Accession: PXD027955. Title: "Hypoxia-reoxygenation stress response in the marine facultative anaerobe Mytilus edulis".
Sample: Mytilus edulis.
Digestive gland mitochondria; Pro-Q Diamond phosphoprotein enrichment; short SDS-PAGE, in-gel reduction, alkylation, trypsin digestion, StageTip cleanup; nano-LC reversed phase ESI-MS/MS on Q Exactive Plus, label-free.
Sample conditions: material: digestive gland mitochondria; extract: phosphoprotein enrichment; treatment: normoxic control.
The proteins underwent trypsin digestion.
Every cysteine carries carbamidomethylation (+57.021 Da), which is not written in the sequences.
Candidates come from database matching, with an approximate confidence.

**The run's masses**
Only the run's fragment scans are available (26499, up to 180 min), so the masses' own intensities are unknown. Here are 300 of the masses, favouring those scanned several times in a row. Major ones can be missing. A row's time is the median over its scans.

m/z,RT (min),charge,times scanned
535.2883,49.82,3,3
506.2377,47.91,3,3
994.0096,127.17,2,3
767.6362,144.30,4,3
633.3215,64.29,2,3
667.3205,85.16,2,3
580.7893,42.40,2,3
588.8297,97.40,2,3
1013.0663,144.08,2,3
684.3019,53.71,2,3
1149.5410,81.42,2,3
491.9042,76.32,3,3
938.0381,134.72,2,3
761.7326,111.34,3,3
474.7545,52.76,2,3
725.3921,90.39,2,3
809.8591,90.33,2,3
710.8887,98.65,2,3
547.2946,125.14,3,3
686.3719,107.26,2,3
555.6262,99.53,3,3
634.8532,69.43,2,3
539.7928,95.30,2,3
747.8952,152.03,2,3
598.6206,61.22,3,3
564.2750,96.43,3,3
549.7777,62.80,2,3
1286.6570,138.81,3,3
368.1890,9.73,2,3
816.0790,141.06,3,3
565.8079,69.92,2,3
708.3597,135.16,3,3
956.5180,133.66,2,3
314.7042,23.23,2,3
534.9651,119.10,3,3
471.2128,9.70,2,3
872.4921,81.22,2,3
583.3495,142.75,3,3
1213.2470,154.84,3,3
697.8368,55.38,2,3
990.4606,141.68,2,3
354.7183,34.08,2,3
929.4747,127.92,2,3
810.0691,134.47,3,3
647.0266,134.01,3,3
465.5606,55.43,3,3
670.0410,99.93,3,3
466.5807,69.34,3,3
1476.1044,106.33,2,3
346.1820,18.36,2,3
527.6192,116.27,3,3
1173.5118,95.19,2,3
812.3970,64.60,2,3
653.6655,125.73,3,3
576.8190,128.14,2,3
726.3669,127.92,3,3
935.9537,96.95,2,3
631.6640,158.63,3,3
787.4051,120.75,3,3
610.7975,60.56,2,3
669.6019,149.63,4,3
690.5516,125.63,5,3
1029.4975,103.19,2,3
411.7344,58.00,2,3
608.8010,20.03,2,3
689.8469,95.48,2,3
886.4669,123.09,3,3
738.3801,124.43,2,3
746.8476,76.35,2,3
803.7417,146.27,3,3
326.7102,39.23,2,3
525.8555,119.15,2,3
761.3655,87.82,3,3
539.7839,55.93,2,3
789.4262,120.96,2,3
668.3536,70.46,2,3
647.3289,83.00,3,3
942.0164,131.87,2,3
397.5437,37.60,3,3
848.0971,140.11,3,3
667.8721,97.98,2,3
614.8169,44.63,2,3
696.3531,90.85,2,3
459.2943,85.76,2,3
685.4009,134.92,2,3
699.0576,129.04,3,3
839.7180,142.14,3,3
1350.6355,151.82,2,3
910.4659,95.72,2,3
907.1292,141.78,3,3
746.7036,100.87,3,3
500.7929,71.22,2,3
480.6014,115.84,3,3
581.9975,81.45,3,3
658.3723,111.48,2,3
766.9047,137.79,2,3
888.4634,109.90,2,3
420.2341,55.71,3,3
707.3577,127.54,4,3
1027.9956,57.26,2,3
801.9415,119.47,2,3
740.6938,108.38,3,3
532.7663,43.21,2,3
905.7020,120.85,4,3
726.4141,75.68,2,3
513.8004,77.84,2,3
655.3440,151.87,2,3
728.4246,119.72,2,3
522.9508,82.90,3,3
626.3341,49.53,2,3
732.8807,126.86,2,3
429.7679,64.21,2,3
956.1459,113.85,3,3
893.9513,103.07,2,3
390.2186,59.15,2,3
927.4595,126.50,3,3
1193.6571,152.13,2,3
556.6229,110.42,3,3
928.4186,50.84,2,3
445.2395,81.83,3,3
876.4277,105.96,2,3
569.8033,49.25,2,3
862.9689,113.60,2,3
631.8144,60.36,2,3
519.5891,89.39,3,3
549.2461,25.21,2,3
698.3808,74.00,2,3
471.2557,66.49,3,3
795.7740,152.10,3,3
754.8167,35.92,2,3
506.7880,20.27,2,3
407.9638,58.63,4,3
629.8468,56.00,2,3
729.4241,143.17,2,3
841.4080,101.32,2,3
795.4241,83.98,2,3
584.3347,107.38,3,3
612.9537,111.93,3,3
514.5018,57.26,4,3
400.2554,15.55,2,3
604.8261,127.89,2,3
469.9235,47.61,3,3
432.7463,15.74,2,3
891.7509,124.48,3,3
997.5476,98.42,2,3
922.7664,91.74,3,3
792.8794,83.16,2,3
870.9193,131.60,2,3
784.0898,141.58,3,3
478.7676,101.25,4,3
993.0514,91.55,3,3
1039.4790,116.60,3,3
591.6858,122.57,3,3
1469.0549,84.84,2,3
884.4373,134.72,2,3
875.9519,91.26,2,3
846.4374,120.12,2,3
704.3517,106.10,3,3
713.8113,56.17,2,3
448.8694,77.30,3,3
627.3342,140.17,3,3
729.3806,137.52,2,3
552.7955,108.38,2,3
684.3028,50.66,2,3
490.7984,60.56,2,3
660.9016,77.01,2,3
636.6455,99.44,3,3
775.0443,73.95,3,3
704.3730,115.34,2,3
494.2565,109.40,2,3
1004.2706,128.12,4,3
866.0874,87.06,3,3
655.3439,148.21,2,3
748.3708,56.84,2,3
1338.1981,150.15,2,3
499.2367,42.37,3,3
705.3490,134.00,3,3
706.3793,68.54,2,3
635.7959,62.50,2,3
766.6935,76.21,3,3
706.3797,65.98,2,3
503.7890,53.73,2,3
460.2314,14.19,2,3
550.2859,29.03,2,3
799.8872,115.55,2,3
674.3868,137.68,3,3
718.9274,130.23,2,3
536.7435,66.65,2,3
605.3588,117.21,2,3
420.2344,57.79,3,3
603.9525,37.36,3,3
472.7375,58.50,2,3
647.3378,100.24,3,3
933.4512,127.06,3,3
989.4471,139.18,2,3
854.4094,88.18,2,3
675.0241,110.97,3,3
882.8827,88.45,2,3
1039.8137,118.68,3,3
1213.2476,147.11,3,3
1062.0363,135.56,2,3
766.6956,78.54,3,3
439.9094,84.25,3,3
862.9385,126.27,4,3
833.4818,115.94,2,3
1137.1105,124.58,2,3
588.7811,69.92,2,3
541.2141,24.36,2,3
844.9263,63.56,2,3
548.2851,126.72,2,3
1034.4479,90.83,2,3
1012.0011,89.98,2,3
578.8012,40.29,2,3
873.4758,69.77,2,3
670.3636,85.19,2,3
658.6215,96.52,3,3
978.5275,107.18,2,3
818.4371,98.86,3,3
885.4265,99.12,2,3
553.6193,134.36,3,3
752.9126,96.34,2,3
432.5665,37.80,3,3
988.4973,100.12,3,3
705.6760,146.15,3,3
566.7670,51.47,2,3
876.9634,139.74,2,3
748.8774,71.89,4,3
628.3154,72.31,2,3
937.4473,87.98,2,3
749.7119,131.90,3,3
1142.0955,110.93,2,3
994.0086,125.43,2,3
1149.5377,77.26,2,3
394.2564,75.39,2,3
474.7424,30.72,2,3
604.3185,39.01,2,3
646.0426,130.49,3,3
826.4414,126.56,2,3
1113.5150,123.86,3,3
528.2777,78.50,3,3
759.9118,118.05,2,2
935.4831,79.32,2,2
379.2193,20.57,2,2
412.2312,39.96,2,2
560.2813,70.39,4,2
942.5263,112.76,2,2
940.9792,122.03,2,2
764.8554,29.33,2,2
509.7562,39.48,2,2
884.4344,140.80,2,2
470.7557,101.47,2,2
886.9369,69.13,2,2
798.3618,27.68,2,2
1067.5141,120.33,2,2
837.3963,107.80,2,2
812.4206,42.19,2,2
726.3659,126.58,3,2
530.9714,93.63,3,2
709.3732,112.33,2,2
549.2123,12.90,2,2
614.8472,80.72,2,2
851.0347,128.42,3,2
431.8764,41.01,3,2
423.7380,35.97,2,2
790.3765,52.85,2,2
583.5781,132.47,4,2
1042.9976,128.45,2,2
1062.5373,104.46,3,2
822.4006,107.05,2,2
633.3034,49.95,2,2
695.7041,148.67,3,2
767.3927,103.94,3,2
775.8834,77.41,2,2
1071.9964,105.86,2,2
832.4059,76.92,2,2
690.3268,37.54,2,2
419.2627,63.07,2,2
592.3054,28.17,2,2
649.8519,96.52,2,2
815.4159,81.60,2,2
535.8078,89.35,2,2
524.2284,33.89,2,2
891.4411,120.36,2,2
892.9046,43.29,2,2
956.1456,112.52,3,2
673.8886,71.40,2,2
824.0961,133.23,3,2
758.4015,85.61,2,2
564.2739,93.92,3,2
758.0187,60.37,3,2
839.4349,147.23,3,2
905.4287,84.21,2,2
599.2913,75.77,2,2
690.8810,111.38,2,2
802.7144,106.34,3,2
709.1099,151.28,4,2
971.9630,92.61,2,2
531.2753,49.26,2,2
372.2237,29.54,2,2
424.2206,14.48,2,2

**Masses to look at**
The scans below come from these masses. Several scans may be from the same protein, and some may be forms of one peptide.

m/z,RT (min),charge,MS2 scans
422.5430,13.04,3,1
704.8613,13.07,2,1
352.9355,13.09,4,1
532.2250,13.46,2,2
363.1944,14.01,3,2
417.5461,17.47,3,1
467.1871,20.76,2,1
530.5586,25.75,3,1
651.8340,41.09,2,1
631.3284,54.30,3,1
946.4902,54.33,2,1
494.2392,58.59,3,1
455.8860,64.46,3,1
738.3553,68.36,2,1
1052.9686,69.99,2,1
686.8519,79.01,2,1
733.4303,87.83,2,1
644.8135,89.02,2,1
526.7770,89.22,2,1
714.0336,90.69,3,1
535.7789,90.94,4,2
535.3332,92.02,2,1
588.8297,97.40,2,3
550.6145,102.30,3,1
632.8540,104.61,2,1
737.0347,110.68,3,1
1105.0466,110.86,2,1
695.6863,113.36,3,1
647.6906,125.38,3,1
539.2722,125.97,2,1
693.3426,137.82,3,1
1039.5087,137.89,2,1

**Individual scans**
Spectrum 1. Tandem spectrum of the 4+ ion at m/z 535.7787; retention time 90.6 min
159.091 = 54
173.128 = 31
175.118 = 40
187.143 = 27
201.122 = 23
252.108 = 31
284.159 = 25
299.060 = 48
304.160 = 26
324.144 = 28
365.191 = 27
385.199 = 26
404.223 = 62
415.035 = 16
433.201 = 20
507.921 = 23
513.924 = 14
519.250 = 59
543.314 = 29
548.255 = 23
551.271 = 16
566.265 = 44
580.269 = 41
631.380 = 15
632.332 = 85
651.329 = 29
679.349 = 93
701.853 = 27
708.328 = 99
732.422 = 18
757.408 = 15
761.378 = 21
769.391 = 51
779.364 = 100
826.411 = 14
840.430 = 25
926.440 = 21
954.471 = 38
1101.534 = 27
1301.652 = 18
Assigned peaks: 175.118 y1 +R, 404.223 y3 +TQ, 519.250 y4 +D, 632.332 y5 +I, 769.391 y6 +H, 385.199 y6(2+), 840.430 y7 +A, 954.471 y8 +N, 1101.534 y9 +F, 551.271 y9(2+), 1301.652 y11 +SL, 651.329 y11(2+), 701.853 y12(2+) +T, 513.924 y13(3+) +H, 761.378 y13-H2O(2+), 284.159 b3-H2O, 187.143 a2, 173.128 internal SL-CO, 201.122 internal SL, 324.144 internal WH, 159.091 immonium W
Proposed peptide: ITSLWHTSLFNAHIDTQR (0.99)
Source protein: LRP chaperone MESD,LDLR chaperone boca (MEDL_36422, A0A8S3SQF4)
Further peaks fit a co-eluting peptide: NHISNLFAGAFEER/3 at m/z 535.60, with 252.108 b2, 304.160 y2, 365.191 b3, 433.201 y3, 566.265 b5, 580.269 y4, 679.349 b6, 708.328 y6, 779.364 y7, 826.411 b7

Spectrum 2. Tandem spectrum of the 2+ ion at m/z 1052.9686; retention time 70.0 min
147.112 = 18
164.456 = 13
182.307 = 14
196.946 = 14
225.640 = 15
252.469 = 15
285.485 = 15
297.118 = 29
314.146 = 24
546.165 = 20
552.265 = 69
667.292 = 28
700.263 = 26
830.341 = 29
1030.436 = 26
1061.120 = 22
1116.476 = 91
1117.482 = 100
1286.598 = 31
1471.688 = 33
Assigned peaks: 147.112 y1 +K, 552.265 y4 +FEE, 667.292 y5 +D, 830.341 y6 +Y, 1116.476 y9 +SAQ, 1286.598 y11 +GI, 314.146 b3 +QGQ, 297.118 b3-NH3, 700.263 b6-NH3, 1117.482 y9 13C
Proposed peptide: QGQQQM[+15.9949]TGISAQYDFEEK isolated at M+1 (0.90)
Source protein: Cytochrome c oxidase subunit 4 (MEDL_21120, A0A8S3RP45)

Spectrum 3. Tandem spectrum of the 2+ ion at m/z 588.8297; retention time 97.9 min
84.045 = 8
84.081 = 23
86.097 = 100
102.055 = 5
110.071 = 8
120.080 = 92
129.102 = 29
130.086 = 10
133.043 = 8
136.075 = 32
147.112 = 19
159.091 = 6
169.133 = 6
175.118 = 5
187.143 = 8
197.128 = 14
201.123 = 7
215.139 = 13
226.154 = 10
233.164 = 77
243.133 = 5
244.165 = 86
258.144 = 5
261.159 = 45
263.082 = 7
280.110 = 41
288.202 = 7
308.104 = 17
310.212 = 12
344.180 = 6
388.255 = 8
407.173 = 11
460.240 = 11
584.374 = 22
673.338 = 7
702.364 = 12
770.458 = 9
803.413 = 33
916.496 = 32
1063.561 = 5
Assigned peaks: 147.112 y1 +K, 244.165 y2 +P, 460.240 y4 +TD, 702.364 y6 +LE, 803.413 y7 +T, 916.496 y8 +L, 1063.561 y9 +F, 261.159 b2 +LF, 129.102 y1-H2O, 130.086 y1-NH3, 226.154 y2-H2O, 233.164 a2, 187.143 internal LT-CO, 197.128 internal LT-H2O, 215.139 internal LT, 243.133 internal LE, 344.180 internal TLE, 84.045 immonium E-H2O, 84.081 immonium K-NH3, 86.097 immonium L/I, 102.055 immonium E, 120.080 immonium F
Proposed peptide: LFLTLETDPK (0.99)
Source protein: Oligomycin sensitivity conferral protein (MEDL_12134, A0A8S3QNZ0)

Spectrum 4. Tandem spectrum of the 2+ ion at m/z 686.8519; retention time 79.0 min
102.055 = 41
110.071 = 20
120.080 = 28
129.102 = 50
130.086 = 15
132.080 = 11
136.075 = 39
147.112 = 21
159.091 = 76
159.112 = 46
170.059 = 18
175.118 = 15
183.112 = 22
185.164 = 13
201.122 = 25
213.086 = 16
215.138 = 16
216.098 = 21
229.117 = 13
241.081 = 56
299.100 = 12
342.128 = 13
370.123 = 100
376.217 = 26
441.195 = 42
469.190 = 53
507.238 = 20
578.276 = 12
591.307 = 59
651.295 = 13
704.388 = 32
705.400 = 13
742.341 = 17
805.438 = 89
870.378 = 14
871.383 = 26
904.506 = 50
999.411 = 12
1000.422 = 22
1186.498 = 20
Assigned peaks: 147.112 y1 +K, 376.217 y3 +TQ, 591.307 y5 +SQ, 704.388 y6 +L, 805.438 y7 +T, 904.506 y8 +V, 241.081 b2 +[-17.0265]-QE, 370.123 b3 +E, 469.190 b4 +V, 129.102 y1-H2O, 130.086 y1-NH3, 651.295 b6-H2O, 213.086 a2, 342.128 a3, 441.195 a4, 183.112 internal VT-H2O, 201.122 internal VT, 215.138 internal TL, 216.098 internal SQ, 229.117 internal EV, 102.055 immonium E
Proposed peptide: [-17.0265]-QEEVVTLSQTQK (0.99)
Source protein: Cytochrome c oxidase subunit 4 (MEDL_21120, A0A8S3RP45)

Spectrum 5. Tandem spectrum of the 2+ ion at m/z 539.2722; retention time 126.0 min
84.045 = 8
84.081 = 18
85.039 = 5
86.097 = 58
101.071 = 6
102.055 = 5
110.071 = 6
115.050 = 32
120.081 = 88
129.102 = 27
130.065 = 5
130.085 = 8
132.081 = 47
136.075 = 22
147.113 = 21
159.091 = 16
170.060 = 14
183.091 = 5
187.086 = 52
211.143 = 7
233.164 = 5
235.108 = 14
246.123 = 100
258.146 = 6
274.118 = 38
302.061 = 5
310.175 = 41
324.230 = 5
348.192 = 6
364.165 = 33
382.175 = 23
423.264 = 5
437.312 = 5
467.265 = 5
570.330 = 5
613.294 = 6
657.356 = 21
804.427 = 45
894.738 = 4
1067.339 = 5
Assigned peaks: 147.113 y1 +K, 310.175 y2 +Y, 423.264 y3 +L, 570.330 y4 +F, 657.356 y5 +S, 804.427 y6 +F, 274.118 b2 +SW, 129.102 y1-H2O, 130.085 y1-NH3, 246.123 a2, 235.108 internal FS, 348.192 internal SFL, 364.165 internal FSF-H2O, 382.175 internal FSF, 84.081 immonium K-NH3, 86.097 immonium L/I, 120.081 immonium F, 136.075 immonium Y, 159.091 immonium W
Proposed peptide: SWFSFLYK (0.99)
Source protein: Acylglycerol kinase, mitochondrial (MEDL_42072, A0A8S3TDP1)

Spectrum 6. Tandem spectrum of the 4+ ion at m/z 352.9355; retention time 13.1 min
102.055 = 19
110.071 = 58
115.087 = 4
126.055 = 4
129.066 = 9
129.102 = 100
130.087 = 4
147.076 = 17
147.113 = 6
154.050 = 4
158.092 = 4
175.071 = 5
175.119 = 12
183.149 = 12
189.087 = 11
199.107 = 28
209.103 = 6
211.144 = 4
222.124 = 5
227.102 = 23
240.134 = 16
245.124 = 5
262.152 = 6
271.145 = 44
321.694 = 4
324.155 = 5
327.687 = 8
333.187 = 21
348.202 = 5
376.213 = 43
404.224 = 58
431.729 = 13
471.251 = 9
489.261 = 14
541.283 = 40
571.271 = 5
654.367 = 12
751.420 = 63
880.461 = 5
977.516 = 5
Assigned peaks: 175.119 y1 +R, 262.152 y2 +S, 333.187 y3 +A, 404.224 y4 +A, 541.283 y5 +H, 271.145 y5(2+), 654.367 y6 +L, 327.687 y6(2+), 751.420 y7 +P, 376.213 y7(2+), 880.461 y8 +E, 977.516 y9 +P, 489.261 y9(2+), 175.071 b2 +SS, 158.092 y1-NH3, 245.124 y2-NH3, 431.729 y8-H2O(2+), 147.076 a2, 183.149 internal PL-CO, 199.107 internal PE-CO, 209.103 internal HA, 211.144 internal PL, 227.102 internal PE, 324.155 internal PEP, 348.202 internal PLH, 102.055 immonium E, 110.071 immonium H
Proposed peptide: SSEKPEPLHAASR (0.99)
Source protein: PTPRN (MEDL_47293, A0A8S3TLW6)

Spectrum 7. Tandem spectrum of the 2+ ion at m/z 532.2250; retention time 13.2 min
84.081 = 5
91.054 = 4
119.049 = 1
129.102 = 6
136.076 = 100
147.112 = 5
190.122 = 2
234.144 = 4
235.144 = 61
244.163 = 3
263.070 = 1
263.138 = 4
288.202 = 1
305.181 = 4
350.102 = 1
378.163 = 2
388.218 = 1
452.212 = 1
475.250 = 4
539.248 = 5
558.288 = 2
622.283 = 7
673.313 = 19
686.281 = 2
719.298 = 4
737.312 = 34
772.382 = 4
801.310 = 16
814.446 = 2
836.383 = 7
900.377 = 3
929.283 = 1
Assigned peaks: 147.112 y1 +K, 234.144 y2 +S, 305.181 y3 +A, 452.212 y4 +M[+15.9949], 539.248 y5 +S, 686.281 y6 +M[+15.9949], 801.310 y7 +D, 900.377 y8 +V, 263.138 b2 +YV, 378.163 b3 +D, 129.102 y1-H2O, 388.218 y4-CH4SO, 475.250 y5-CH4SO, 622.283 y6-CH4SO, 737.312 y7-CH4SO, 836.383 y8-CH4SO, 235.144 a2, 263.070 internal DM[+15.9949], 350.102 internal DM[+15.9949]S, 84.081 immonium K-NH3, 136.076 immonium Y
Proposed peptide: YVDM[+15.9949]SM[+15.9949]ASK (0.99)
Source protein: Oligomycin sensitivity conferral protein (MEDL_12134, A0A8S3QNZ0)

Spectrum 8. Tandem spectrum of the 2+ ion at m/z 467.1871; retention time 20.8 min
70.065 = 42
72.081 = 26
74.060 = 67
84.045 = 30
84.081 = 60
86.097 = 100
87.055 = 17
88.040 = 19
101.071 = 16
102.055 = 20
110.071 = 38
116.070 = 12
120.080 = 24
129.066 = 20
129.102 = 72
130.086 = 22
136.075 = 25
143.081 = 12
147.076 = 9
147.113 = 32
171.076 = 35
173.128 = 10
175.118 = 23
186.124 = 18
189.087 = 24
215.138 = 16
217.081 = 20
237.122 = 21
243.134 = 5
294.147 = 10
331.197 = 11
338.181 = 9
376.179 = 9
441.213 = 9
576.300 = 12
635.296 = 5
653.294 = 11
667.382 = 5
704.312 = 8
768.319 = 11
Assigned peaks: 147.113 y1 +K, 294.147 y2 +M[+15.9949], 441.213 y3 +F, 217.081 b2 +TD, 129.102 y1-H2O, 130.086 y1-NH3, 653.294 y5-CH4SO, 768.319 y6-CH4SO, 74.060 a1, 189.087 a2, 84.045 immonium E-H2O, 84.081 immonium K-NH3, 88.040 immonium D, 102.055 immonium E, 120.080 immonium F
Proposed peptide: TDEM[+15.9949]FM[+15.9949]K (0.99)
Source protein: PTPRN (MEDL_47293, A0A8S3TLW6)

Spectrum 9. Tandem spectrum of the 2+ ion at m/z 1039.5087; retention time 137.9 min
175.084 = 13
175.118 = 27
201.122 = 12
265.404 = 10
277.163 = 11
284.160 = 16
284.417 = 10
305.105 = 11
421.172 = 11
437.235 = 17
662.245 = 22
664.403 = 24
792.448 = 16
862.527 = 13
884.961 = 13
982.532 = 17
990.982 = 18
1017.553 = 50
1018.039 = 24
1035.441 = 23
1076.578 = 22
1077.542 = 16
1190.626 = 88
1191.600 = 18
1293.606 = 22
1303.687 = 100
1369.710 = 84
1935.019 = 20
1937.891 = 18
Assigned peaks: 175.118 y1 +R, 1076.578 y9, 1190.626 y10 +N, 1303.687 y11 +I, 662.245 b6
Proposed peptide: GSESDWIINGVNHFSIFR (0.90)
Source protein: Tim44-like domain-containing protein (MEDL_37127, A0A8S3SUG1)

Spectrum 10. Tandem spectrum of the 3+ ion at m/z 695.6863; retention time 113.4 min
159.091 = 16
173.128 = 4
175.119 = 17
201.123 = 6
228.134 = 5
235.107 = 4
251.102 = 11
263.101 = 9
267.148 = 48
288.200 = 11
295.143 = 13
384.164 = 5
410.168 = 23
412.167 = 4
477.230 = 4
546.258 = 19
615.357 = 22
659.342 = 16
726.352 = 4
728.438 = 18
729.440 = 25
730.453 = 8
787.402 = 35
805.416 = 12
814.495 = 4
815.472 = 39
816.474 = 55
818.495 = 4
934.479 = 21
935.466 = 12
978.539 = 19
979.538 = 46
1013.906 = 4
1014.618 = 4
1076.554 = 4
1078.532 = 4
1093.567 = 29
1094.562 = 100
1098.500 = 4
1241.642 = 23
Assigned peaks: 175.119 y1 +R, 546.258 y5, 659.342 y6 +L, 787.402 y8 +GA, 934.479 y9 +F, 805.416 b15(2+)
Proposed peptide: QKYSDLTSNLFGALAENGR isolated at M+1 (0.85)
Source protein: Oligomycin sensitivity conferral protein (MEDL_12134, A0A8S3QNZ0)

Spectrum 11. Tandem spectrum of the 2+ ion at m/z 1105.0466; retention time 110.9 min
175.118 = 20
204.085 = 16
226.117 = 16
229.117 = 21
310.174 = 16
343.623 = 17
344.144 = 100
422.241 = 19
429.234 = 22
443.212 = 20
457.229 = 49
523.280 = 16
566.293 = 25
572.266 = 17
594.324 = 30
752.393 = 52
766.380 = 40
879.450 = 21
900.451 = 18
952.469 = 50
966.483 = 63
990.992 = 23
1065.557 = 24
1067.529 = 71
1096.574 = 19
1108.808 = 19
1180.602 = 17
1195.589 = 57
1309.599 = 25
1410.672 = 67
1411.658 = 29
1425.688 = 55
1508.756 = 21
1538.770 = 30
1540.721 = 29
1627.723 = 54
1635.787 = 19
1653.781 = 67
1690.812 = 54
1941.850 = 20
Assigned peaks: 422.241 y3 +FQK, 523.280 y4 +T, 594.324 y5 +A, 752.393 y7 +SA, 952.469 y9 +EA, 1065.557 y10 +L, 1410.672 y13 +TED, 1538.770 y14 +K, 1653.781 y15 +D, 990.992 y18(2+) +DLV, 229.117 b2 +LD, 344.144 b3 +D, 457.229 b4 +L, 1635.787 y15-H2O, 429.234 a4, 443.212 internal DDLV
Proposed peptide: LDDLVDKTEDLEASAATFQK (0.99)
Source protein: Vesicle-associated membrane protein 7 (MEDL_2442, A0A8S3PT60)
Further peaks fit a co-eluting peptide: FFSSNSDTEQTSLAEYVER/2 at m/z 1105.50, with 175.118 y1, 566.293 y4, 879.450 y7, 966.483 y8, 1067.529 y9, 1195.589 y10, 1425.688 y12

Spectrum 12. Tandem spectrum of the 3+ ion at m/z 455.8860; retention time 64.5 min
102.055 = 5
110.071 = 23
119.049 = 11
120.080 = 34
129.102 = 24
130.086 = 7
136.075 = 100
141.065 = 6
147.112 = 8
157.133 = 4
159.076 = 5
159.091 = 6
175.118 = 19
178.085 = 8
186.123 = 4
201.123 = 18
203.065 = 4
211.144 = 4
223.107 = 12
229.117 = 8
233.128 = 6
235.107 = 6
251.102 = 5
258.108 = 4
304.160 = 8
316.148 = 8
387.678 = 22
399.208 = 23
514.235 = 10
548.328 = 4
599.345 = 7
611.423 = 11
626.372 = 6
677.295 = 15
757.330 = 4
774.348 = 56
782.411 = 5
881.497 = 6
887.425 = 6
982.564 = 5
Assigned peaks: 175.118 y1 +R, 399.208 y3 +HS, 514.235 y4 +D, 677.295 y5 +Y, 774.348 y6 +P, 387.678 y6(2+), 887.425 y7 +L, 251.102 b2 +YS, 757.330 y6-NH3, 223.107 a2, 201.123 internal DI-CO, 203.065 internal SD, 211.144 internal LP, 229.117 internal DI, 316.148 internal SDI, 110.071 immonium H, 136.075 immonium Y
Proposed peptide: YSDILPYDHSR (0.99)
Source protein: PTPRN (MEDL_47293, A0A8S3TLW6)

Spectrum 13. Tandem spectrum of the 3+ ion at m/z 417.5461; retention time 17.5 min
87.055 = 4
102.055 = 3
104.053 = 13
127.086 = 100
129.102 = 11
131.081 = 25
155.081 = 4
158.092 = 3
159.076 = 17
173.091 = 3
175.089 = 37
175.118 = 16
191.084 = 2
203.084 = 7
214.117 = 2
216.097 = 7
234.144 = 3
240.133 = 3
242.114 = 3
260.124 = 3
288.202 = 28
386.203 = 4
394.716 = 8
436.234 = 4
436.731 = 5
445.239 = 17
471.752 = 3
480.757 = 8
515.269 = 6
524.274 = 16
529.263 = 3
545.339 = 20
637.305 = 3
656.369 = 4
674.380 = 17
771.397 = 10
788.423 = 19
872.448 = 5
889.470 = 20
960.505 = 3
Assigned peaks: 175.118 y1 +R, 288.202 y2 +I, 545.339 y4 +KE, 674.380 y5 +E, 788.423 y6 +N, 394.716 y6(2+), 889.470 y7 +T, 445.239 y7(2+), 960.505 y8 +A, 480.757 y8(2+), 524.274 y9(2+) +S, 203.084 b2 +AM, 158.092 y1-NH3, 656.369 y5-H2O, 771.397 y6-NH3, 386.203 y6-NH3(2+), 872.448 y7-NH3, 436.234 y7-H2O(2+), 471.752 y8-H2O(2+), 515.269 y9-H2O(2+), 175.089 a2, 131.081 internal SA-CO, 155.081 internal AT-H2O, 159.076 internal SA, 173.091 internal AT, 216.097 internal TN, 242.114 internal SAT-H2O, 260.124 internal SAT, 87.055 immonium N, 102.055 immonium E, 104.053 immonium M, 436.731 y7-H2O(2+) 13C
Proposed peptide: AMSATNEKEIR isolated at M+1 (0.99)
Source protein: Oligomycin sensitivity conferral protein (MEDL_12134, A0A8S3QNZ0)

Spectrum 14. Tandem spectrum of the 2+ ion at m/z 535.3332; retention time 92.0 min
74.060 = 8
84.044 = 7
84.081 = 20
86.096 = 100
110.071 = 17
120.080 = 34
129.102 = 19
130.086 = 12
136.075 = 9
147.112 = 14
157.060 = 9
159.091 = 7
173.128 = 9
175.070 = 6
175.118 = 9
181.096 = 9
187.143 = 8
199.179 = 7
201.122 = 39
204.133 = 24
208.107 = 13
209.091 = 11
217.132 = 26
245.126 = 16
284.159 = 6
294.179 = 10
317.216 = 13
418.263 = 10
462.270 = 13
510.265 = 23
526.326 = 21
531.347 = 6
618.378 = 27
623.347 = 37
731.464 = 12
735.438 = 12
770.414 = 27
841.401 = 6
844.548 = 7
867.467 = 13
Assigned peaks: 147.112 y1 +K, 204.133 y2 +G, 317.216 y3 +L, 418.263 y4 +T, 531.347 y5 +L, 618.378 y6 +S, 731.464 y7 +L, 844.548 y8 +L, 129.102 y1-H2O, 130.086 y1-NH3, 208.107 b2-H2O, 209.091 b2-NH3, 735.438 b7-H2O, 526.326 p-H2O(2+), 173.128 internal LS-CO, 201.122 internal LS, 74.060 immonium T, 84.044 immonium Q-NH3, 84.081 immonium K-NH3, 86.096 immonium L/I
Proposed peptide: QPLLSLTLGK (0.99)
Source protein: Nucleoplasmin core domain-containing protein (MEDL_2338, A0A8S3PV22)
Further peaks fit a co-eluting peptide: SDPFLTFSR/2 at m/z 535.27, with 175.118 y1, 510.265 y4, 623.347 y5, 770.414 y6, 867.467 y7

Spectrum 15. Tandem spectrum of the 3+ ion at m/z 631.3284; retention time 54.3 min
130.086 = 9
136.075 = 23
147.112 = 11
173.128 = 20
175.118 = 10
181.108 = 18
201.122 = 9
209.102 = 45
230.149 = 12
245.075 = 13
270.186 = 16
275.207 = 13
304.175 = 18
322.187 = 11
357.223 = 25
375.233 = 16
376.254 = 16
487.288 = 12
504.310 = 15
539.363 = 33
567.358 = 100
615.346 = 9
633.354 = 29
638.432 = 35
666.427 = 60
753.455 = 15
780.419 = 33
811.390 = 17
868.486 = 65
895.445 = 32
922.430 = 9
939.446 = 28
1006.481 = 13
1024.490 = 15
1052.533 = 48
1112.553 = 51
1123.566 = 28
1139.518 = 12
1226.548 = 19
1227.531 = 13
Assigned peaks: 147.112 y1 +K, 275.207 y2 +K, 376.254 y3 +T, 504.310 y4 +Q, 633.354 y5 +E, 780.419 y6 +F, 895.445 y7 +D, 1024.490 y8 +E, 1139.518 y9 +D, 1226.548 y10 +S, 201.122 b2 +TV, 357.223 b3 +R, 567.358 b5 +PL, 666.427 b6 +V, 753.455 b7 +S, 868.486 b8 +D, 1112.553 b10 +ED, 130.086 y1-NH3, 487.288 y4-NH3, 615.346 y5-H2O, 1006.481 y8-H2O, 173.128 a2, 539.363 a5, 638.432 a6, 230.149 internal TK, 245.075 internal DE
Proposed peptide: TVRPLVSDEDFEQTKK (0.99)
Source protein: NADH dehydrogenase [ubiquinone] iron-sulfur protein 4, mitochondrial (MEDL_4373, A0A8S3Q3B8)

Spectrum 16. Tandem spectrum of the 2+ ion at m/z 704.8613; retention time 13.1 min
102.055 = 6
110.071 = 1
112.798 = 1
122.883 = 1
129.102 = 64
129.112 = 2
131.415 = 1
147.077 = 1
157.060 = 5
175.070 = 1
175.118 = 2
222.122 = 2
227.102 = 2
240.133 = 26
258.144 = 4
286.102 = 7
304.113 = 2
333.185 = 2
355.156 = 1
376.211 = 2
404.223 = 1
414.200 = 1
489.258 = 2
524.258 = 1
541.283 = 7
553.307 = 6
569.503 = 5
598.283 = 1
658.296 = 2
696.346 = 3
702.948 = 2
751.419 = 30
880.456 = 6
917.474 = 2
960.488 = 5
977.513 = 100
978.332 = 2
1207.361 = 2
The same neutral mass as scan 6, in a different charge state and at about the same time. The peaks in common include that scan's y3, y4, y5, y7, y7(2+), y8, y9 and y9(2+).
Assigned peaks: 175.118 y1 +R, 333.185 y3 +AS, 404.223 y4 +A, 541.283 y5 +H, 751.419 y7 +PL, 376.211 y7(2+), 880.456 y8 +E, 977.513 y9 +P, 489.258 y9(2+), 553.307 y10(2+) +K, 175.070 b2 +SS, 304.113 b3 +E, 658.296 b6 +KPE, 524.258 y5-NH3, 960.488 y9-NH3, 157.060 b2-H2O, 286.102 b3-H2O, 414.200 b4-H2O, 147.077 a2, 696.346 p-NH3(2+), 227.102 internal PE, 240.133 internal EK-H2O, 258.144 internal EK, 102.055 immonium E, 110.071 immonium H, 129.112 immonium R
Proposed peptide: SSEKPEPLHAASR (0.99)
Source protein: PTPRN (MEDL_47293, A0A8S3TLW6)

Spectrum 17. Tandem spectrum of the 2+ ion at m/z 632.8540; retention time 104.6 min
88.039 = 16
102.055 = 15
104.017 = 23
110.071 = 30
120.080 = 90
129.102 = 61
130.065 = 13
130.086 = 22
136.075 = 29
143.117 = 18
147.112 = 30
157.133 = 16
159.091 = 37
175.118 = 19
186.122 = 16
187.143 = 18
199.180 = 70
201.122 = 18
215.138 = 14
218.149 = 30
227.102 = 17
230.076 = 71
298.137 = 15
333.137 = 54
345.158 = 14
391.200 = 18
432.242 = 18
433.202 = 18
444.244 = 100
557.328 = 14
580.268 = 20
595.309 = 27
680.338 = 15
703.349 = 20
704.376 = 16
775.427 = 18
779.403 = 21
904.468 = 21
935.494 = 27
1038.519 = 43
Assigned peaks: 147.112 y1 +K, 432.242 y4 +IGD, 595.309 y5 +Y, 1038.519 y10, 129.102 y1-H2O, 130.086 y1-NH3, 775.427 y7-H2O, 199.180 a2, 345.158 internal GGMV, 88.039 immonium D, 136.075 immonium Y
Proposed peptide: LIGGMVVYIGDK (0.90)
Source protein: Oligomycin sensitivity conferral protein (MEDL_12134, A0A8S3QNZ0)

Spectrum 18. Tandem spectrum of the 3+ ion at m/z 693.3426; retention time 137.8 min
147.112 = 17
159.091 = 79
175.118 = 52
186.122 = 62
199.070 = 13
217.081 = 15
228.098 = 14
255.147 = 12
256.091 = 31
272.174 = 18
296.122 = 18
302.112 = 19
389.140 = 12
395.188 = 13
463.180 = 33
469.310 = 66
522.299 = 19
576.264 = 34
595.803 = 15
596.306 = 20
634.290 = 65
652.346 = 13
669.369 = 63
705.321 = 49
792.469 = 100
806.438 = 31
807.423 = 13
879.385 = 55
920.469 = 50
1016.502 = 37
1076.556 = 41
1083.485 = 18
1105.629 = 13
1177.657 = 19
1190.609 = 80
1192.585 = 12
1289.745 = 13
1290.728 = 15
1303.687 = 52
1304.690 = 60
The same neutral mass as scan 9, at another charge and at about the same time. The peaks in common include that scan's y1, y9, y10 and y11.
Assigned peaks: 175.118 y1 +R, 522.299 y4 +SIF, 669.369 y5 +F, 920.469 y7 +NH, 1076.556 y9 +GV, 1190.609 y10 +N, 595.803 y10(2+), 1303.687 y11 +I, 652.346 y11(2+), 705.321 b13(2+), 256.091 b3-H2O, 199.070 internal SE-H2O, 217.081 internal SE, 302.112 internal DW, 159.091 immonium W, 596.306 y10(2+) 13C, 1304.690 y11 13C
Proposed peptide: GSESDWIINGVNHFSIFR (0.90)
Source protein: Tim44-like domain-containing protein (MEDL_37127, A0A8S3SUG1)

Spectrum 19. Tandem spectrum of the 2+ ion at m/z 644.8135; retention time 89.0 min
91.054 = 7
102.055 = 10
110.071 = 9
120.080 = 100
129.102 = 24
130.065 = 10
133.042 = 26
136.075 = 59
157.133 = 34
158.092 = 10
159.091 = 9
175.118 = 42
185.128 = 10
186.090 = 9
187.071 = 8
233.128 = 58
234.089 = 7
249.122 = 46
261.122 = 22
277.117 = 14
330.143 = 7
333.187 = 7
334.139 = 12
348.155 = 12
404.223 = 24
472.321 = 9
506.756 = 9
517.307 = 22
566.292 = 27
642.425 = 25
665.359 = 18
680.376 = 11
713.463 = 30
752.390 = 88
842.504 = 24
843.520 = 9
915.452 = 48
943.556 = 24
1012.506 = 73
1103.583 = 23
Assigned peaks: 175.118 y1 +R, 566.292 y4 +YID, 665.359 y5 +V, 333.187 y5(2+), 752.390 y6 +S, 915.452 y7 +Y, 1012.506 y8 +P, 506.756 y8(2+), 277.117 b2 +FE, 158.092 y1-NH3, 249.122 a2, 233.128 internal PY-CO, 261.122 internal PY, 330.143 internal PYS-H2O, 348.155 internal PYS, 102.055 immonium E, 120.080 immonium F, 136.075 immonium Y
Proposed peptide: FEPYSVYIDR (0.99)
Source protein: G-protein coupled receptors family 1 profile domain-containing protein (MEDL_2221, A0A8S3PSD7)

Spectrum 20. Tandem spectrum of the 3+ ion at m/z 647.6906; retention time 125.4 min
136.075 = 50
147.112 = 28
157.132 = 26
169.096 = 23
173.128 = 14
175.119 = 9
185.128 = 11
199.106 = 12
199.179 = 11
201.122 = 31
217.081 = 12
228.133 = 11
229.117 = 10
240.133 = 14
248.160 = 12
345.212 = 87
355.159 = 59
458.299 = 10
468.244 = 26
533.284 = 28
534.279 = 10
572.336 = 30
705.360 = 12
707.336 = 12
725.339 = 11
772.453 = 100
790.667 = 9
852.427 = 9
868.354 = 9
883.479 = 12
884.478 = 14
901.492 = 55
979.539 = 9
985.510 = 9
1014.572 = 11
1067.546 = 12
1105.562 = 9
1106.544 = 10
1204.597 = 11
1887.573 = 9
Assigned peaks: 147.112 y1 +K, 248.160 y2 +T, 345.212 y3 +P, 458.299 y4 +L, 572.336 y5 +N, 772.453 y7 +SL, 901.492 y8 +E, 1014.572 y9 +L, 185.128 b2 +LA, 883.479 y8-H2O, 884.478 y8-NH3, 157.132 a2, 169.096 internal AP, 173.128 internal SL-CO, 199.106 internal PT, 201.122 internal SL, 217.081 internal ES, 228.133 internal LN, 229.117 internal DL, 240.133 internal APA, 355.159 internal PAAD, 468.244 internal PAADL
Proposed peptide: LAPAADLTSSLESLNLPTK (0.99)
Source protein: SENP8 (MEDL_41969, A0A8S3TF43)

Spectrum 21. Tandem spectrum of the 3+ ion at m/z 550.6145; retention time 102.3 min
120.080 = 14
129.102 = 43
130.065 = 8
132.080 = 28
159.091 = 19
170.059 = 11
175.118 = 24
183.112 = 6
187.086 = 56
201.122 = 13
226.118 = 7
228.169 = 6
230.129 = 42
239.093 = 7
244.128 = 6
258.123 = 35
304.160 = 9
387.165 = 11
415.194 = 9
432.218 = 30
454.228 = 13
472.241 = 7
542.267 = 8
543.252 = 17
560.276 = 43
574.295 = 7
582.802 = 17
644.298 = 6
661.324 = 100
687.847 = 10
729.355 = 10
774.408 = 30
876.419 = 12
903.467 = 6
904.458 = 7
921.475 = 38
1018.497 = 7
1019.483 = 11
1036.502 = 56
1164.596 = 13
Assigned peaks: 175.118 y1 +R, 304.160 y2 +E, 432.218 y3 +Q, 560.276 y4 +Q, 661.324 y5 +T, 774.408 y6 +L, 921.475 y7 +F, 1036.502 y8 +D, 1164.596 y9 +K, 582.802 y9(2+), 258.123 b2 +AW, 387.165 b3 +E, 729.355 b6 +VKD, 876.419 b7 +F, 415.194 y3-NH3, 542.267 y4-H2O, 543.252 y4-NH3, 644.298 y5-NH3, 903.467 y7-H2O, 1018.497 y8-H2O, 1019.483 y8-NH3, 687.847 y11-H2O(2+), 230.129 a2, 228.169 internal VK, 244.128 internal KD, 472.241 internal EVKD, 120.080 immonium F, 159.091 immonium W
Proposed peptide: AWEVKDFLTQQER (0.99)
Source protein: LRP chaperone MESD,LDLR chaperone boca (MEDL_36422, A0A8S3SQF4)

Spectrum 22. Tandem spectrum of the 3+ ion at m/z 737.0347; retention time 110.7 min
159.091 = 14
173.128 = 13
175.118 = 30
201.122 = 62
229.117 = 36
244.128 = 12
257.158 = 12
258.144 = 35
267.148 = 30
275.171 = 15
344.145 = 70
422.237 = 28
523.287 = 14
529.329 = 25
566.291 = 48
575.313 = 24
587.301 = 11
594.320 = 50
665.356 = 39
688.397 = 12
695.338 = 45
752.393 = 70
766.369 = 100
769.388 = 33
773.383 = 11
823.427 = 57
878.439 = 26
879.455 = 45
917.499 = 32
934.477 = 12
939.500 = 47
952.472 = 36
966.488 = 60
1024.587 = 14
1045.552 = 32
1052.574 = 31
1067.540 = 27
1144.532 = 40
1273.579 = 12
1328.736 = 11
The same neutral mass as scan 11, in a different charge state and at about the same time. Shared peaks include scan 11's b2, b3, y3, y4, y5, y7 and y9.
Assigned peaks: 275.171 y2 +QK, 422.237 y3 +F, 523.287 y4 +T, 594.320 y5 +A, 665.356 y6 +A, 752.393 y7 +S, 823.427 y8 +A, 952.472 y9 +E, 229.117 b2 +LD, 344.145 b3 +D, 1144.532 b10, 257.158 y2-H2O, 258.144 y2-NH3, 934.477 y9-H2O, 201.122 a2, 244.128 internal DK
Proposed peptide: LDDLVDKTEDLEASAATFQK (0.99)
Source protein: Vesicle-associated membrane protein 7 (MEDL_2442, A0A8S3PT60)

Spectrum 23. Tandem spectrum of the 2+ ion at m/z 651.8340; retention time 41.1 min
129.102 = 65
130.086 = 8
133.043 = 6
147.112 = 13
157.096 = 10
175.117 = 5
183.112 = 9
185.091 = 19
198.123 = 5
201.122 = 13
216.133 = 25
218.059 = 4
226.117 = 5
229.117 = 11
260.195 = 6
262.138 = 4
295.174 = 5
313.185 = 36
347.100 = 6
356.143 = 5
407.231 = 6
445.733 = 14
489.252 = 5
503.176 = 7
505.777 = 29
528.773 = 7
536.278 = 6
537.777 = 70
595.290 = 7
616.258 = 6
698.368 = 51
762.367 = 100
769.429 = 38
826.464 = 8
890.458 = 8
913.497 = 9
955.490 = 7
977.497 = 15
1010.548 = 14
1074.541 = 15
Assigned peaks: 147.112 y1 +K, 260.195 y2 +I, 407.231 y3 +M[+15.9949], 536.278 y4 +E, 762.367 y6 +PE, 890.458 y7 +K, 445.733 y7(2+), 977.497 y8 +S, 489.252 y8(2+), 1074.541 y9 +P, 537.777 y9(2+), 595.290 y10(2+) +D, 229.117 b2 +LD, 129.102 y1-H2O, 130.086 y1-NH3, 698.368 y6-CH4SO, 826.464 y7-CH4SO, 913.497 y8-CH4SO, 1010.548 y9-CH4SO, 505.777 y9-CH4SO(2+), 528.773 y9-H2O(2+), 201.122 a2, 157.096 internal PS-CO, 185.091 internal PS, 198.123 internal SK-H2O, 216.133 internal SK, 295.174 internal PSK-H2O, 313.185 internal PSK, 356.143 internal PEE, 503.176 internal PEEM[+15.9949], 616.258 internal PEEM[+15.9949]I
Proposed peptide: LDPSKPEEM[+15.9949]IK (0.99)
Source protein: LRP chaperone MESD,LDLR chaperone boca (MEDL_36422, A0A8S3SQF4)

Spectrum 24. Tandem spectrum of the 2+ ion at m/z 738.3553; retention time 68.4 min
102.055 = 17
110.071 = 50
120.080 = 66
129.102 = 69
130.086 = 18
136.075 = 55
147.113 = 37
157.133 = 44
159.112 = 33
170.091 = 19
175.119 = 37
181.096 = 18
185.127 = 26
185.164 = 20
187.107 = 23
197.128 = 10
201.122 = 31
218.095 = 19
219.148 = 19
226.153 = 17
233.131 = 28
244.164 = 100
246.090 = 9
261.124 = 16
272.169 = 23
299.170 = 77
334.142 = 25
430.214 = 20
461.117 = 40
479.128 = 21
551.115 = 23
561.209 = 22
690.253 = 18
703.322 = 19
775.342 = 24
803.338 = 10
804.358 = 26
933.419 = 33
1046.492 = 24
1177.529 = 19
Assigned peaks: 147.113 y1 +K, 244.164 y2 +P, 703.322 y7, 804.358 y8 +T, 933.419 y9 +E, 1046.492 y10 +L, 1177.529 y11 +M, 185.127 b2 +AI, 299.170 b3 +N, 430.214 b4 +M, 129.102 y1-H2O, 130.086 y1-NH3, 226.153 y2-H2O, 157.133 a2, 102.055 immonium E
Proposed peptide: AINMLETGETGDPK (0.99)
Source protein: Large ribosomal subunit protein uL29m (MEDL_53668, A0A8S3U6K2)

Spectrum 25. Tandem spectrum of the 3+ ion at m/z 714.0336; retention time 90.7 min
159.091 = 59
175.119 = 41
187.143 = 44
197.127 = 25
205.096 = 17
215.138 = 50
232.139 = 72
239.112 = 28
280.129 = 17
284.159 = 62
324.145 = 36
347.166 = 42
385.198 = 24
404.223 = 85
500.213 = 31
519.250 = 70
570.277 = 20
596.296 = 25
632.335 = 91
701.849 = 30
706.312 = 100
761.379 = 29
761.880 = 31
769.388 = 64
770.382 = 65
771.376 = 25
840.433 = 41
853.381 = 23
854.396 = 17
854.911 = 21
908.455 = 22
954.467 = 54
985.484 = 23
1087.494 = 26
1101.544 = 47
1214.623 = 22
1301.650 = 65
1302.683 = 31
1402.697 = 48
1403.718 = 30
Same neutral mass as scan 1, in a different charge state and at about the same time. The peaks in common include that scan's y5, y6, y6(2+), y7, y8, y9, y11 and y12(2+).
Assigned peaks: 175.119 y1 +R, 404.223 y3 +TQ, 519.250 y4 +D, 632.335 y5 +I, 769.388 y6 +H, 385.198 y6(2+), 840.433 y7 +A, 954.467 y8 +N, 1101.544 y9 +F, 1214.623 y10 +L, 1301.650 y11 +S, 1402.697 y12 +T, 701.849 y12(2+), 770.382 y13(2+) +H, 215.138 b2 +IT, 761.379 y13-H2O(2+), 854.911 y14-NH3(2+), 197.127 b2-H2O, 284.159 b3-H2O, 908.455 b8-H2O, 187.143 a2, 239.112 internal HT, 324.145 internal WH, 159.091 immonium W, 761.880 y13-H2O(2+) 13C
Proposed peptide: ITSLWHTSLFNAHIDTQR (0.99)
Source protein: LRP chaperone MESD,LDLR chaperone boca (MEDL_36422, A0A8S3SQF4)

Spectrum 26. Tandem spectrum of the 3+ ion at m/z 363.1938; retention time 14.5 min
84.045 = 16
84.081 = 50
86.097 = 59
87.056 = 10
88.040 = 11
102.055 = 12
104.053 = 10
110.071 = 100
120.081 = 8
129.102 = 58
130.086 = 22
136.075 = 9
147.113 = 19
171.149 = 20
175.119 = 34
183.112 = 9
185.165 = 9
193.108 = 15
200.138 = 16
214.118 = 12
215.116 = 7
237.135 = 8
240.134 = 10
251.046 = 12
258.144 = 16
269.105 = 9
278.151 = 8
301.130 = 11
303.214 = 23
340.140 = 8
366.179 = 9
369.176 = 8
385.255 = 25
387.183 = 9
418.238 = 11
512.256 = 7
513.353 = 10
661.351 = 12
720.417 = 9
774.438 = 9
Assigned peaks: 175.119 y1 +R, 303.214 y2 +K, 418.238 y3 +D, 301.130 b2 +HY, 340.140 b3-H2O, 84.081 immonium K-NH3, 87.056 immonium N, 88.040 immonium D, 110.071 immonium H, 136.075 immonium Y
Proposed peptide: HYGVNVDKR (0.75)
Source protein: RGS (MEDL_56606, A0A8S3UP91), if the peptide is right

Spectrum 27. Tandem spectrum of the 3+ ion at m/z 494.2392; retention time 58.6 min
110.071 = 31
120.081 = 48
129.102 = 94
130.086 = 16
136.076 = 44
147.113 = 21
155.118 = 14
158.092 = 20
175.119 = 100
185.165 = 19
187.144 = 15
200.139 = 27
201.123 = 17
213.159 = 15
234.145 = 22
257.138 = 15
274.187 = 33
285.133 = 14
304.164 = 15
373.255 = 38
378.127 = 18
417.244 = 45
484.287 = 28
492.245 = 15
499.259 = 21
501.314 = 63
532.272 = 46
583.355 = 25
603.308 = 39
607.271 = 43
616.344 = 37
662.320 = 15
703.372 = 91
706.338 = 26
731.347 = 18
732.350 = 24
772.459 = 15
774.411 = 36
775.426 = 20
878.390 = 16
Assigned peaks: 175.119 y1 +R, 304.164 y2 +E, 417.244 y3 +L, 532.272 y4 +D, 603.308 y5 +A, 732.350 y6 +E, 499.259 b4, 662.320 b5 +Y, 878.390 b7 +SE, 158.092 y1-NH3, 731.347 b6-H2O, 200.139 a2, 136.076 immonium Y
Proposed peptide: NIRDYSEADLER (0.99)
Source protein: LRP chaperone MESD,LDLR chaperone boca (MEDL_36422, A0A8S3SQF4)

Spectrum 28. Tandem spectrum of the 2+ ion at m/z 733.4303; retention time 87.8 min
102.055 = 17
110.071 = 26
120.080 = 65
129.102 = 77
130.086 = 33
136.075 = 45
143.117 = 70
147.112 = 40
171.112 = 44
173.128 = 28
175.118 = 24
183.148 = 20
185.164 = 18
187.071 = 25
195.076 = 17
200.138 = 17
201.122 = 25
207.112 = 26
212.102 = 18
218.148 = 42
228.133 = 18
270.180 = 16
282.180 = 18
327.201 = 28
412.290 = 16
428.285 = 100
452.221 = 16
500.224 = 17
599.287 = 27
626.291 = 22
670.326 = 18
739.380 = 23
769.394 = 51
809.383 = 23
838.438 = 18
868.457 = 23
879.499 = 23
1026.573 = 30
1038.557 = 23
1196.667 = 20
Assigned peaks: 147.112 y1 +K, 218.148 y2 +A, 428.285 y4 +PI, 879.499 y8, 1026.573 y9 +F, 1196.667 y11 +GL, 171.112 b2 +GI, 270.180 b3 +V, 327.201 b4 +G, 129.102 y1-H2O, 130.086 y1-NH3, 200.138 y2-H2O, 201.122 y2-NH3, 143.117 a2, 282.180 internal PIA, 452.221 internal SQHV, 500.224 internal FSQH, 110.071 immonium H, 120.080 immonium F
Proposed peptide: GIVGLFSQHVPIAK (0.99)
Source protein: Uncharacterized protein (MEDL_10603, A0A8S3QL15)

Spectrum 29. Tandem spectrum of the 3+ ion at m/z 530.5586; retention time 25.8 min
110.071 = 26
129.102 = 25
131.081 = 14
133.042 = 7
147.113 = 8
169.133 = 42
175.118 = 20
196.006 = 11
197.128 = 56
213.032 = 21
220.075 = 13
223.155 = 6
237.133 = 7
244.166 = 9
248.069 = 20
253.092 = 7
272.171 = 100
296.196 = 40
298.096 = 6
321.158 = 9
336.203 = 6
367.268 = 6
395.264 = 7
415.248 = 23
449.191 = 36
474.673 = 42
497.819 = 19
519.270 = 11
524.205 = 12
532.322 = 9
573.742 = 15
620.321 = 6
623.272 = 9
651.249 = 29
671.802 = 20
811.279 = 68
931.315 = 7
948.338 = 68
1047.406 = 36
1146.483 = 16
Assigned peaks: 175.118 y1 +R, 449.191 y4 +GCG, 651.249 y6 +SD, 811.279 y7 +C, 948.338 y8 +H, 474.673 y8(2+), 1047.406 y9 +V, 524.205 y9(2+), 1146.483 y10 +V, 573.742 y10(2+), 623.272 y11(2+) +V, 671.802 y12(2+) +P, 248.069 b2 +SC, 931.315 y8-NH3, 220.075 a2, 169.133 internal PV-CO, 197.128 internal PV, 237.133 internal VH, 296.196 internal PVV, 298.096 internal HC, 336.203 internal VVH, 395.264 internal PVVV, 532.322 internal PVVVH, 110.071 immonium H, 133.042 immonium C(cam)
Proposed peptide: SCPVVVHCSDGCGR (0.99)
Source protein: PTPRN (MEDL_47293, A0A8S3TLW6)

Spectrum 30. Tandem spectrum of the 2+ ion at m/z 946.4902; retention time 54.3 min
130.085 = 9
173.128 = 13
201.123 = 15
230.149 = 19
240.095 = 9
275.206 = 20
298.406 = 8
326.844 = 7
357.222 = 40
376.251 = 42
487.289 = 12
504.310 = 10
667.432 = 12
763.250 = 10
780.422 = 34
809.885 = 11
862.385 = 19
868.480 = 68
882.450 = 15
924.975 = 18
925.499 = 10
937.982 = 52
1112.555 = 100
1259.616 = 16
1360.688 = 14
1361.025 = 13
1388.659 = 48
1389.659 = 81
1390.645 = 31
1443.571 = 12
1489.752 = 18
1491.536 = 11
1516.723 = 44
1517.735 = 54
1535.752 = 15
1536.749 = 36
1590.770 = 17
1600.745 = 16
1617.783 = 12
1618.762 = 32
The same neutral mass as scan 15, in a different charge state and at about the same time. Recurring here: that scan's b2, b3, b8, b10, y2, y3, y4 and y6.
Assigned peaks: 275.206 y2 +KK, 376.251 y3 +T, 504.310 y4 +Q, 780.422 y6 +FE, 1535.752 y13, 201.123 b2 +TV, 357.222 b3 +R, 868.480 b8, 1112.555 b10 +ED, 1259.616 b11 +F, 1388.659 b12 +E, 1516.723 b13 +Q, 1617.783 b14 +T, 130.085 y1-NH3, 487.289 y4-NH3, 1517.735 y13-H2O, 1600.745 b14-NH3, 173.128 a2, 937.982 p-NH3(2+), 230.149 internal TK
Proposed peptide: TVRPLVSDEDFEQTKK (0.99)
Source protein: NADH dehydrogenase [ubiquinone] iron-sulfur protein 4, mitochondrial (MEDL_4373, A0A8S3Q3B8)

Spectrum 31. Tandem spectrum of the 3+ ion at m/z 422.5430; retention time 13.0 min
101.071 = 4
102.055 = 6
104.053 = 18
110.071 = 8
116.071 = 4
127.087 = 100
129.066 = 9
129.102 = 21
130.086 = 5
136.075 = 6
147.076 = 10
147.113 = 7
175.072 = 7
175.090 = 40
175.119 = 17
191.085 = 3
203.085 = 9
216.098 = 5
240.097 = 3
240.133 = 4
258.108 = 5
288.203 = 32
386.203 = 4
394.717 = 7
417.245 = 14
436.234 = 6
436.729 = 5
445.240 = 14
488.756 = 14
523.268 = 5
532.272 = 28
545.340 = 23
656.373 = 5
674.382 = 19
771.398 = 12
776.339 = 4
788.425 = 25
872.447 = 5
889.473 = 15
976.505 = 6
Assigned peaks: 175.119 y1 +R, 288.203 y2 +I, 417.245 y3 +E, 545.340 y4 +K, 674.382 y5 +E, 788.425 y6 +N, 394.717 y6(2+), 889.473 y7 +T, 445.240 y7(2+), 656.373 y5-H2O, 771.398 y6-NH3, 386.203 y6-NH3(2+), 872.447 y7-NH3, 436.234 y7-H2O(2+), 436.729 y7-NH3(2+), 191.085 a2, 216.098 internal TN, 102.055 immonium E, 104.053 immonium M
Proposed peptide: AM[+15.9949]SATNEKEIR (0.98)
Source protein: Oligomycin sensitivity conferral protein (MEDL_12134, A0A8S3QNZ0)

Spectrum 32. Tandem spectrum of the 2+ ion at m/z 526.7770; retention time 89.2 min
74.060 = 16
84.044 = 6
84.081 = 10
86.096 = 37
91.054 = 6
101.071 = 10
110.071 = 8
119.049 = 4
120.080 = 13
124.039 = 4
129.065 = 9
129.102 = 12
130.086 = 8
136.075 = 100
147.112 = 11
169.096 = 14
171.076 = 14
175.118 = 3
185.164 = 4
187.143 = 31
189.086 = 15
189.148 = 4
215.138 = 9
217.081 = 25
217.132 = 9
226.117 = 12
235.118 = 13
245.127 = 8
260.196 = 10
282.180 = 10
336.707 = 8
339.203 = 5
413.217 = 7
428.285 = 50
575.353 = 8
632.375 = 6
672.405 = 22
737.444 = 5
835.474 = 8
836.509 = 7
Assigned peaks: 147.112 y1 +K, 260.196 y2 +L, 428.285 y4 +PA, 575.353 y5 +F, 672.405 y6 +P, 336.707 y6(2+), 835.474 y7 +Y, 217.081 b2 +TD, 129.102 y1-H2O, 130.086 y1-NH3, 74.060 a1, 189.086 a2, 169.096 internal PA, 217.132 internal PF-CO, 245.127 internal PF, 282.180 internal PAL, 413.217 internal PFPA, 84.081 immonium K-NH3, 86.096 immonium L/I, 120.080 immonium F, 136.075 immonium Y
Proposed peptide: TDYPFPALK isolated at M+1 (0.99)
Source protein: Cytochrome c oxidase subunit 4 (MEDL_21120, A0A8S3RP45)

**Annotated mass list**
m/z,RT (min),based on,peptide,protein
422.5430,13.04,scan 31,AM[+15.9949]SATNEKEIR,Oligomycin sensitivity conferral protein (A0A8S3QNZ0)
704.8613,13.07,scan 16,SSEKPEPLHAASR,PTPRN (A0A8S3TLW6)
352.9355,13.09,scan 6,SSEKPEPLHAASR,PTPRN (A0A8S3TLW6)
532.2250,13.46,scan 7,YVDM[+15.9949]SM[+15.9949]ASK,Oligomycin sensitivity conferral protein (A0A8S3QNZ0)
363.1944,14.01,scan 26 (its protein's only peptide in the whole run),HYGVNVDKR (uncertain),"RGS (A0A8S3UP91), if the peptide is right (rests on one peptide)"
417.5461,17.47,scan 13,AMSATNEKEIR isolated at M+1,Oligomycin sensitivity conferral protein (A0A8S3QNZ0)
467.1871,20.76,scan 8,TDEM[+15.9949]FM[+15.9949]K,PTPRN (A0A8S3TLW6)
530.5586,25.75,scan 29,SCPVVVHCSDGCGR,PTPRN (A0A8S3TLW6)
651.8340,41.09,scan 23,LDPSKPEEM[+15.9949]IK,"LRP chaperone MESD,LDLR chaperone boca (A0A8S3SQF4)"
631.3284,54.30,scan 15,TVRPLVSDEDFEQTKK,"NADH dehydrogenase [ubiquinone] iron-sulfur protein 4, mitochondrial (A0A8S3Q3B8)"
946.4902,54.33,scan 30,TVRPLVSDEDFEQTKK,"NADH dehydrogenase [ubiquinone] iron-sulfur protein 4, mitochondrial (A0A8S3Q3B8)"
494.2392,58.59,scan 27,NIRDYSEADLER,"LRP chaperone MESD,LDLR chaperone boca (A0A8S3SQF4)"
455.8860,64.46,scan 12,YSDILPYDHSR,PTPRN (A0A8S3TLW6)
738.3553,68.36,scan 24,AINMLETGETGDPK,Large ribosomal subunit protein uL29m (A0A8S3U6K2)
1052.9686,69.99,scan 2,QGQQQM[+15.9949]TGISAQYDFEEK isolated at M+1,Cytochrome c oxidase subunit 4 (A0A8S3RP45)
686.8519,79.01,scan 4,[-17.0265]-QEEVVTLSQTQK,Cytochrome c oxidase subunit 4 (A0A8S3RP45)
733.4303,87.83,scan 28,GIVGLFSQHVPIAK,Uncharacterized protein (A0A8S3QL15)
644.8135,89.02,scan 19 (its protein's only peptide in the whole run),FEPYSVYIDR,G-protein coupled receptors family 1 profile domain-containing protein (A0A8S3PSD7) (rests on one peptide)
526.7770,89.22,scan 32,TDYPFPALK isolated at M+1,Cytochrome c oxidase subunit 4 (A0A8S3RP45)
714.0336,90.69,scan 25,ITSLWHTSLFNAHIDTQR,"LRP chaperone MESD,LDLR chaperone boca (A0A8S3SQF4)"
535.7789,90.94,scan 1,ITSLWHTSLFNAHIDTQR,"LRP chaperone MESD,LDLR chaperone boca (A0A8S3SQF4)"
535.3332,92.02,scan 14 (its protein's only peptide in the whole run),QPLLSLTLGK,Nucleoplasmin core domain-containing protein (A0A8S3PV22) (rests on one peptide)
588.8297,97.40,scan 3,LFLTLETDPK,Oligomycin sensitivity conferral protein (A0A8S3QNZ0)
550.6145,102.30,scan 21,AWEVKDFLTQQER,"LRP chaperone MESD,LDLR chaperone boca (A0A8S3SQF4)"
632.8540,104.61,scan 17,LIGGMVVYIGDK,Oligomycin sensitivity conferral protein (A0A8S3QNZ0)
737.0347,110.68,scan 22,LDDLVDKTEDLEASAATFQK,Vesicle-associated membrane protein 7 (A0A8S3PT60)
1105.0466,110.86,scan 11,LDDLVDKTEDLEASAATFQK,Vesicle-associated membrane protein 7 (A0A8S3PT60)
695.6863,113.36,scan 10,QKYSDLTSNLFGALAENGR isolated at M+1,Oligomycin sensitivity conferral protein (A0A8S3QNZ0)
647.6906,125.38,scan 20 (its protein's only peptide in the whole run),LAPAADLTSSLESLNLPTK,SENP8 (A0A8S3TF43) (rests on one peptide)
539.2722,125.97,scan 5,SWFSFLYK,"Acylglycerol kinase, mitochondrial (A0A8S3TDP1)"
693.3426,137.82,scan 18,GSESDWIINGVNHFSIFR,Tim44-like domain-containing protein (A0A8S3SUG1)
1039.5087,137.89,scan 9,GSESDWIINGVNHFSIFR,Tim44-like domain-containing protein (A0A8S3SUG1)

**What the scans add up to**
- Scans 1, 21, 23, 25 and 27: 4 peptides of LRP chaperone MESD,LDLR chaperone boca (MEDL_36422, A0A8S3SQF4). These scans cover residues 46-57, 90-100, 126-143 and 161-173 of its 240 residues.
- Scans 2, 4 and 32: 3 peptides of Cytochrome c oxidase subunit 4 (MEDL_21120, A0A8S3RP45). These scans cover residues 33-44, 71-79 and 177-194 of its 202 residues.
- Scans 3, 7, 10, 13, 17 and 31: 5 peptides of Oligomycin sensitivity conferral protein (MEDL_12134, A0A8S3QNZ0). These scans cover residues 95-113, 144-154 and 167-197 of its 209 residues.
- Scans 6, 8, 12, 16 and 29: 4 peptides of PTPRN (MEDL_47293, A0A8S3TLW6). These scans cover residues 431-437, 599-611, 694-704 and 856-869 of its 933 residues.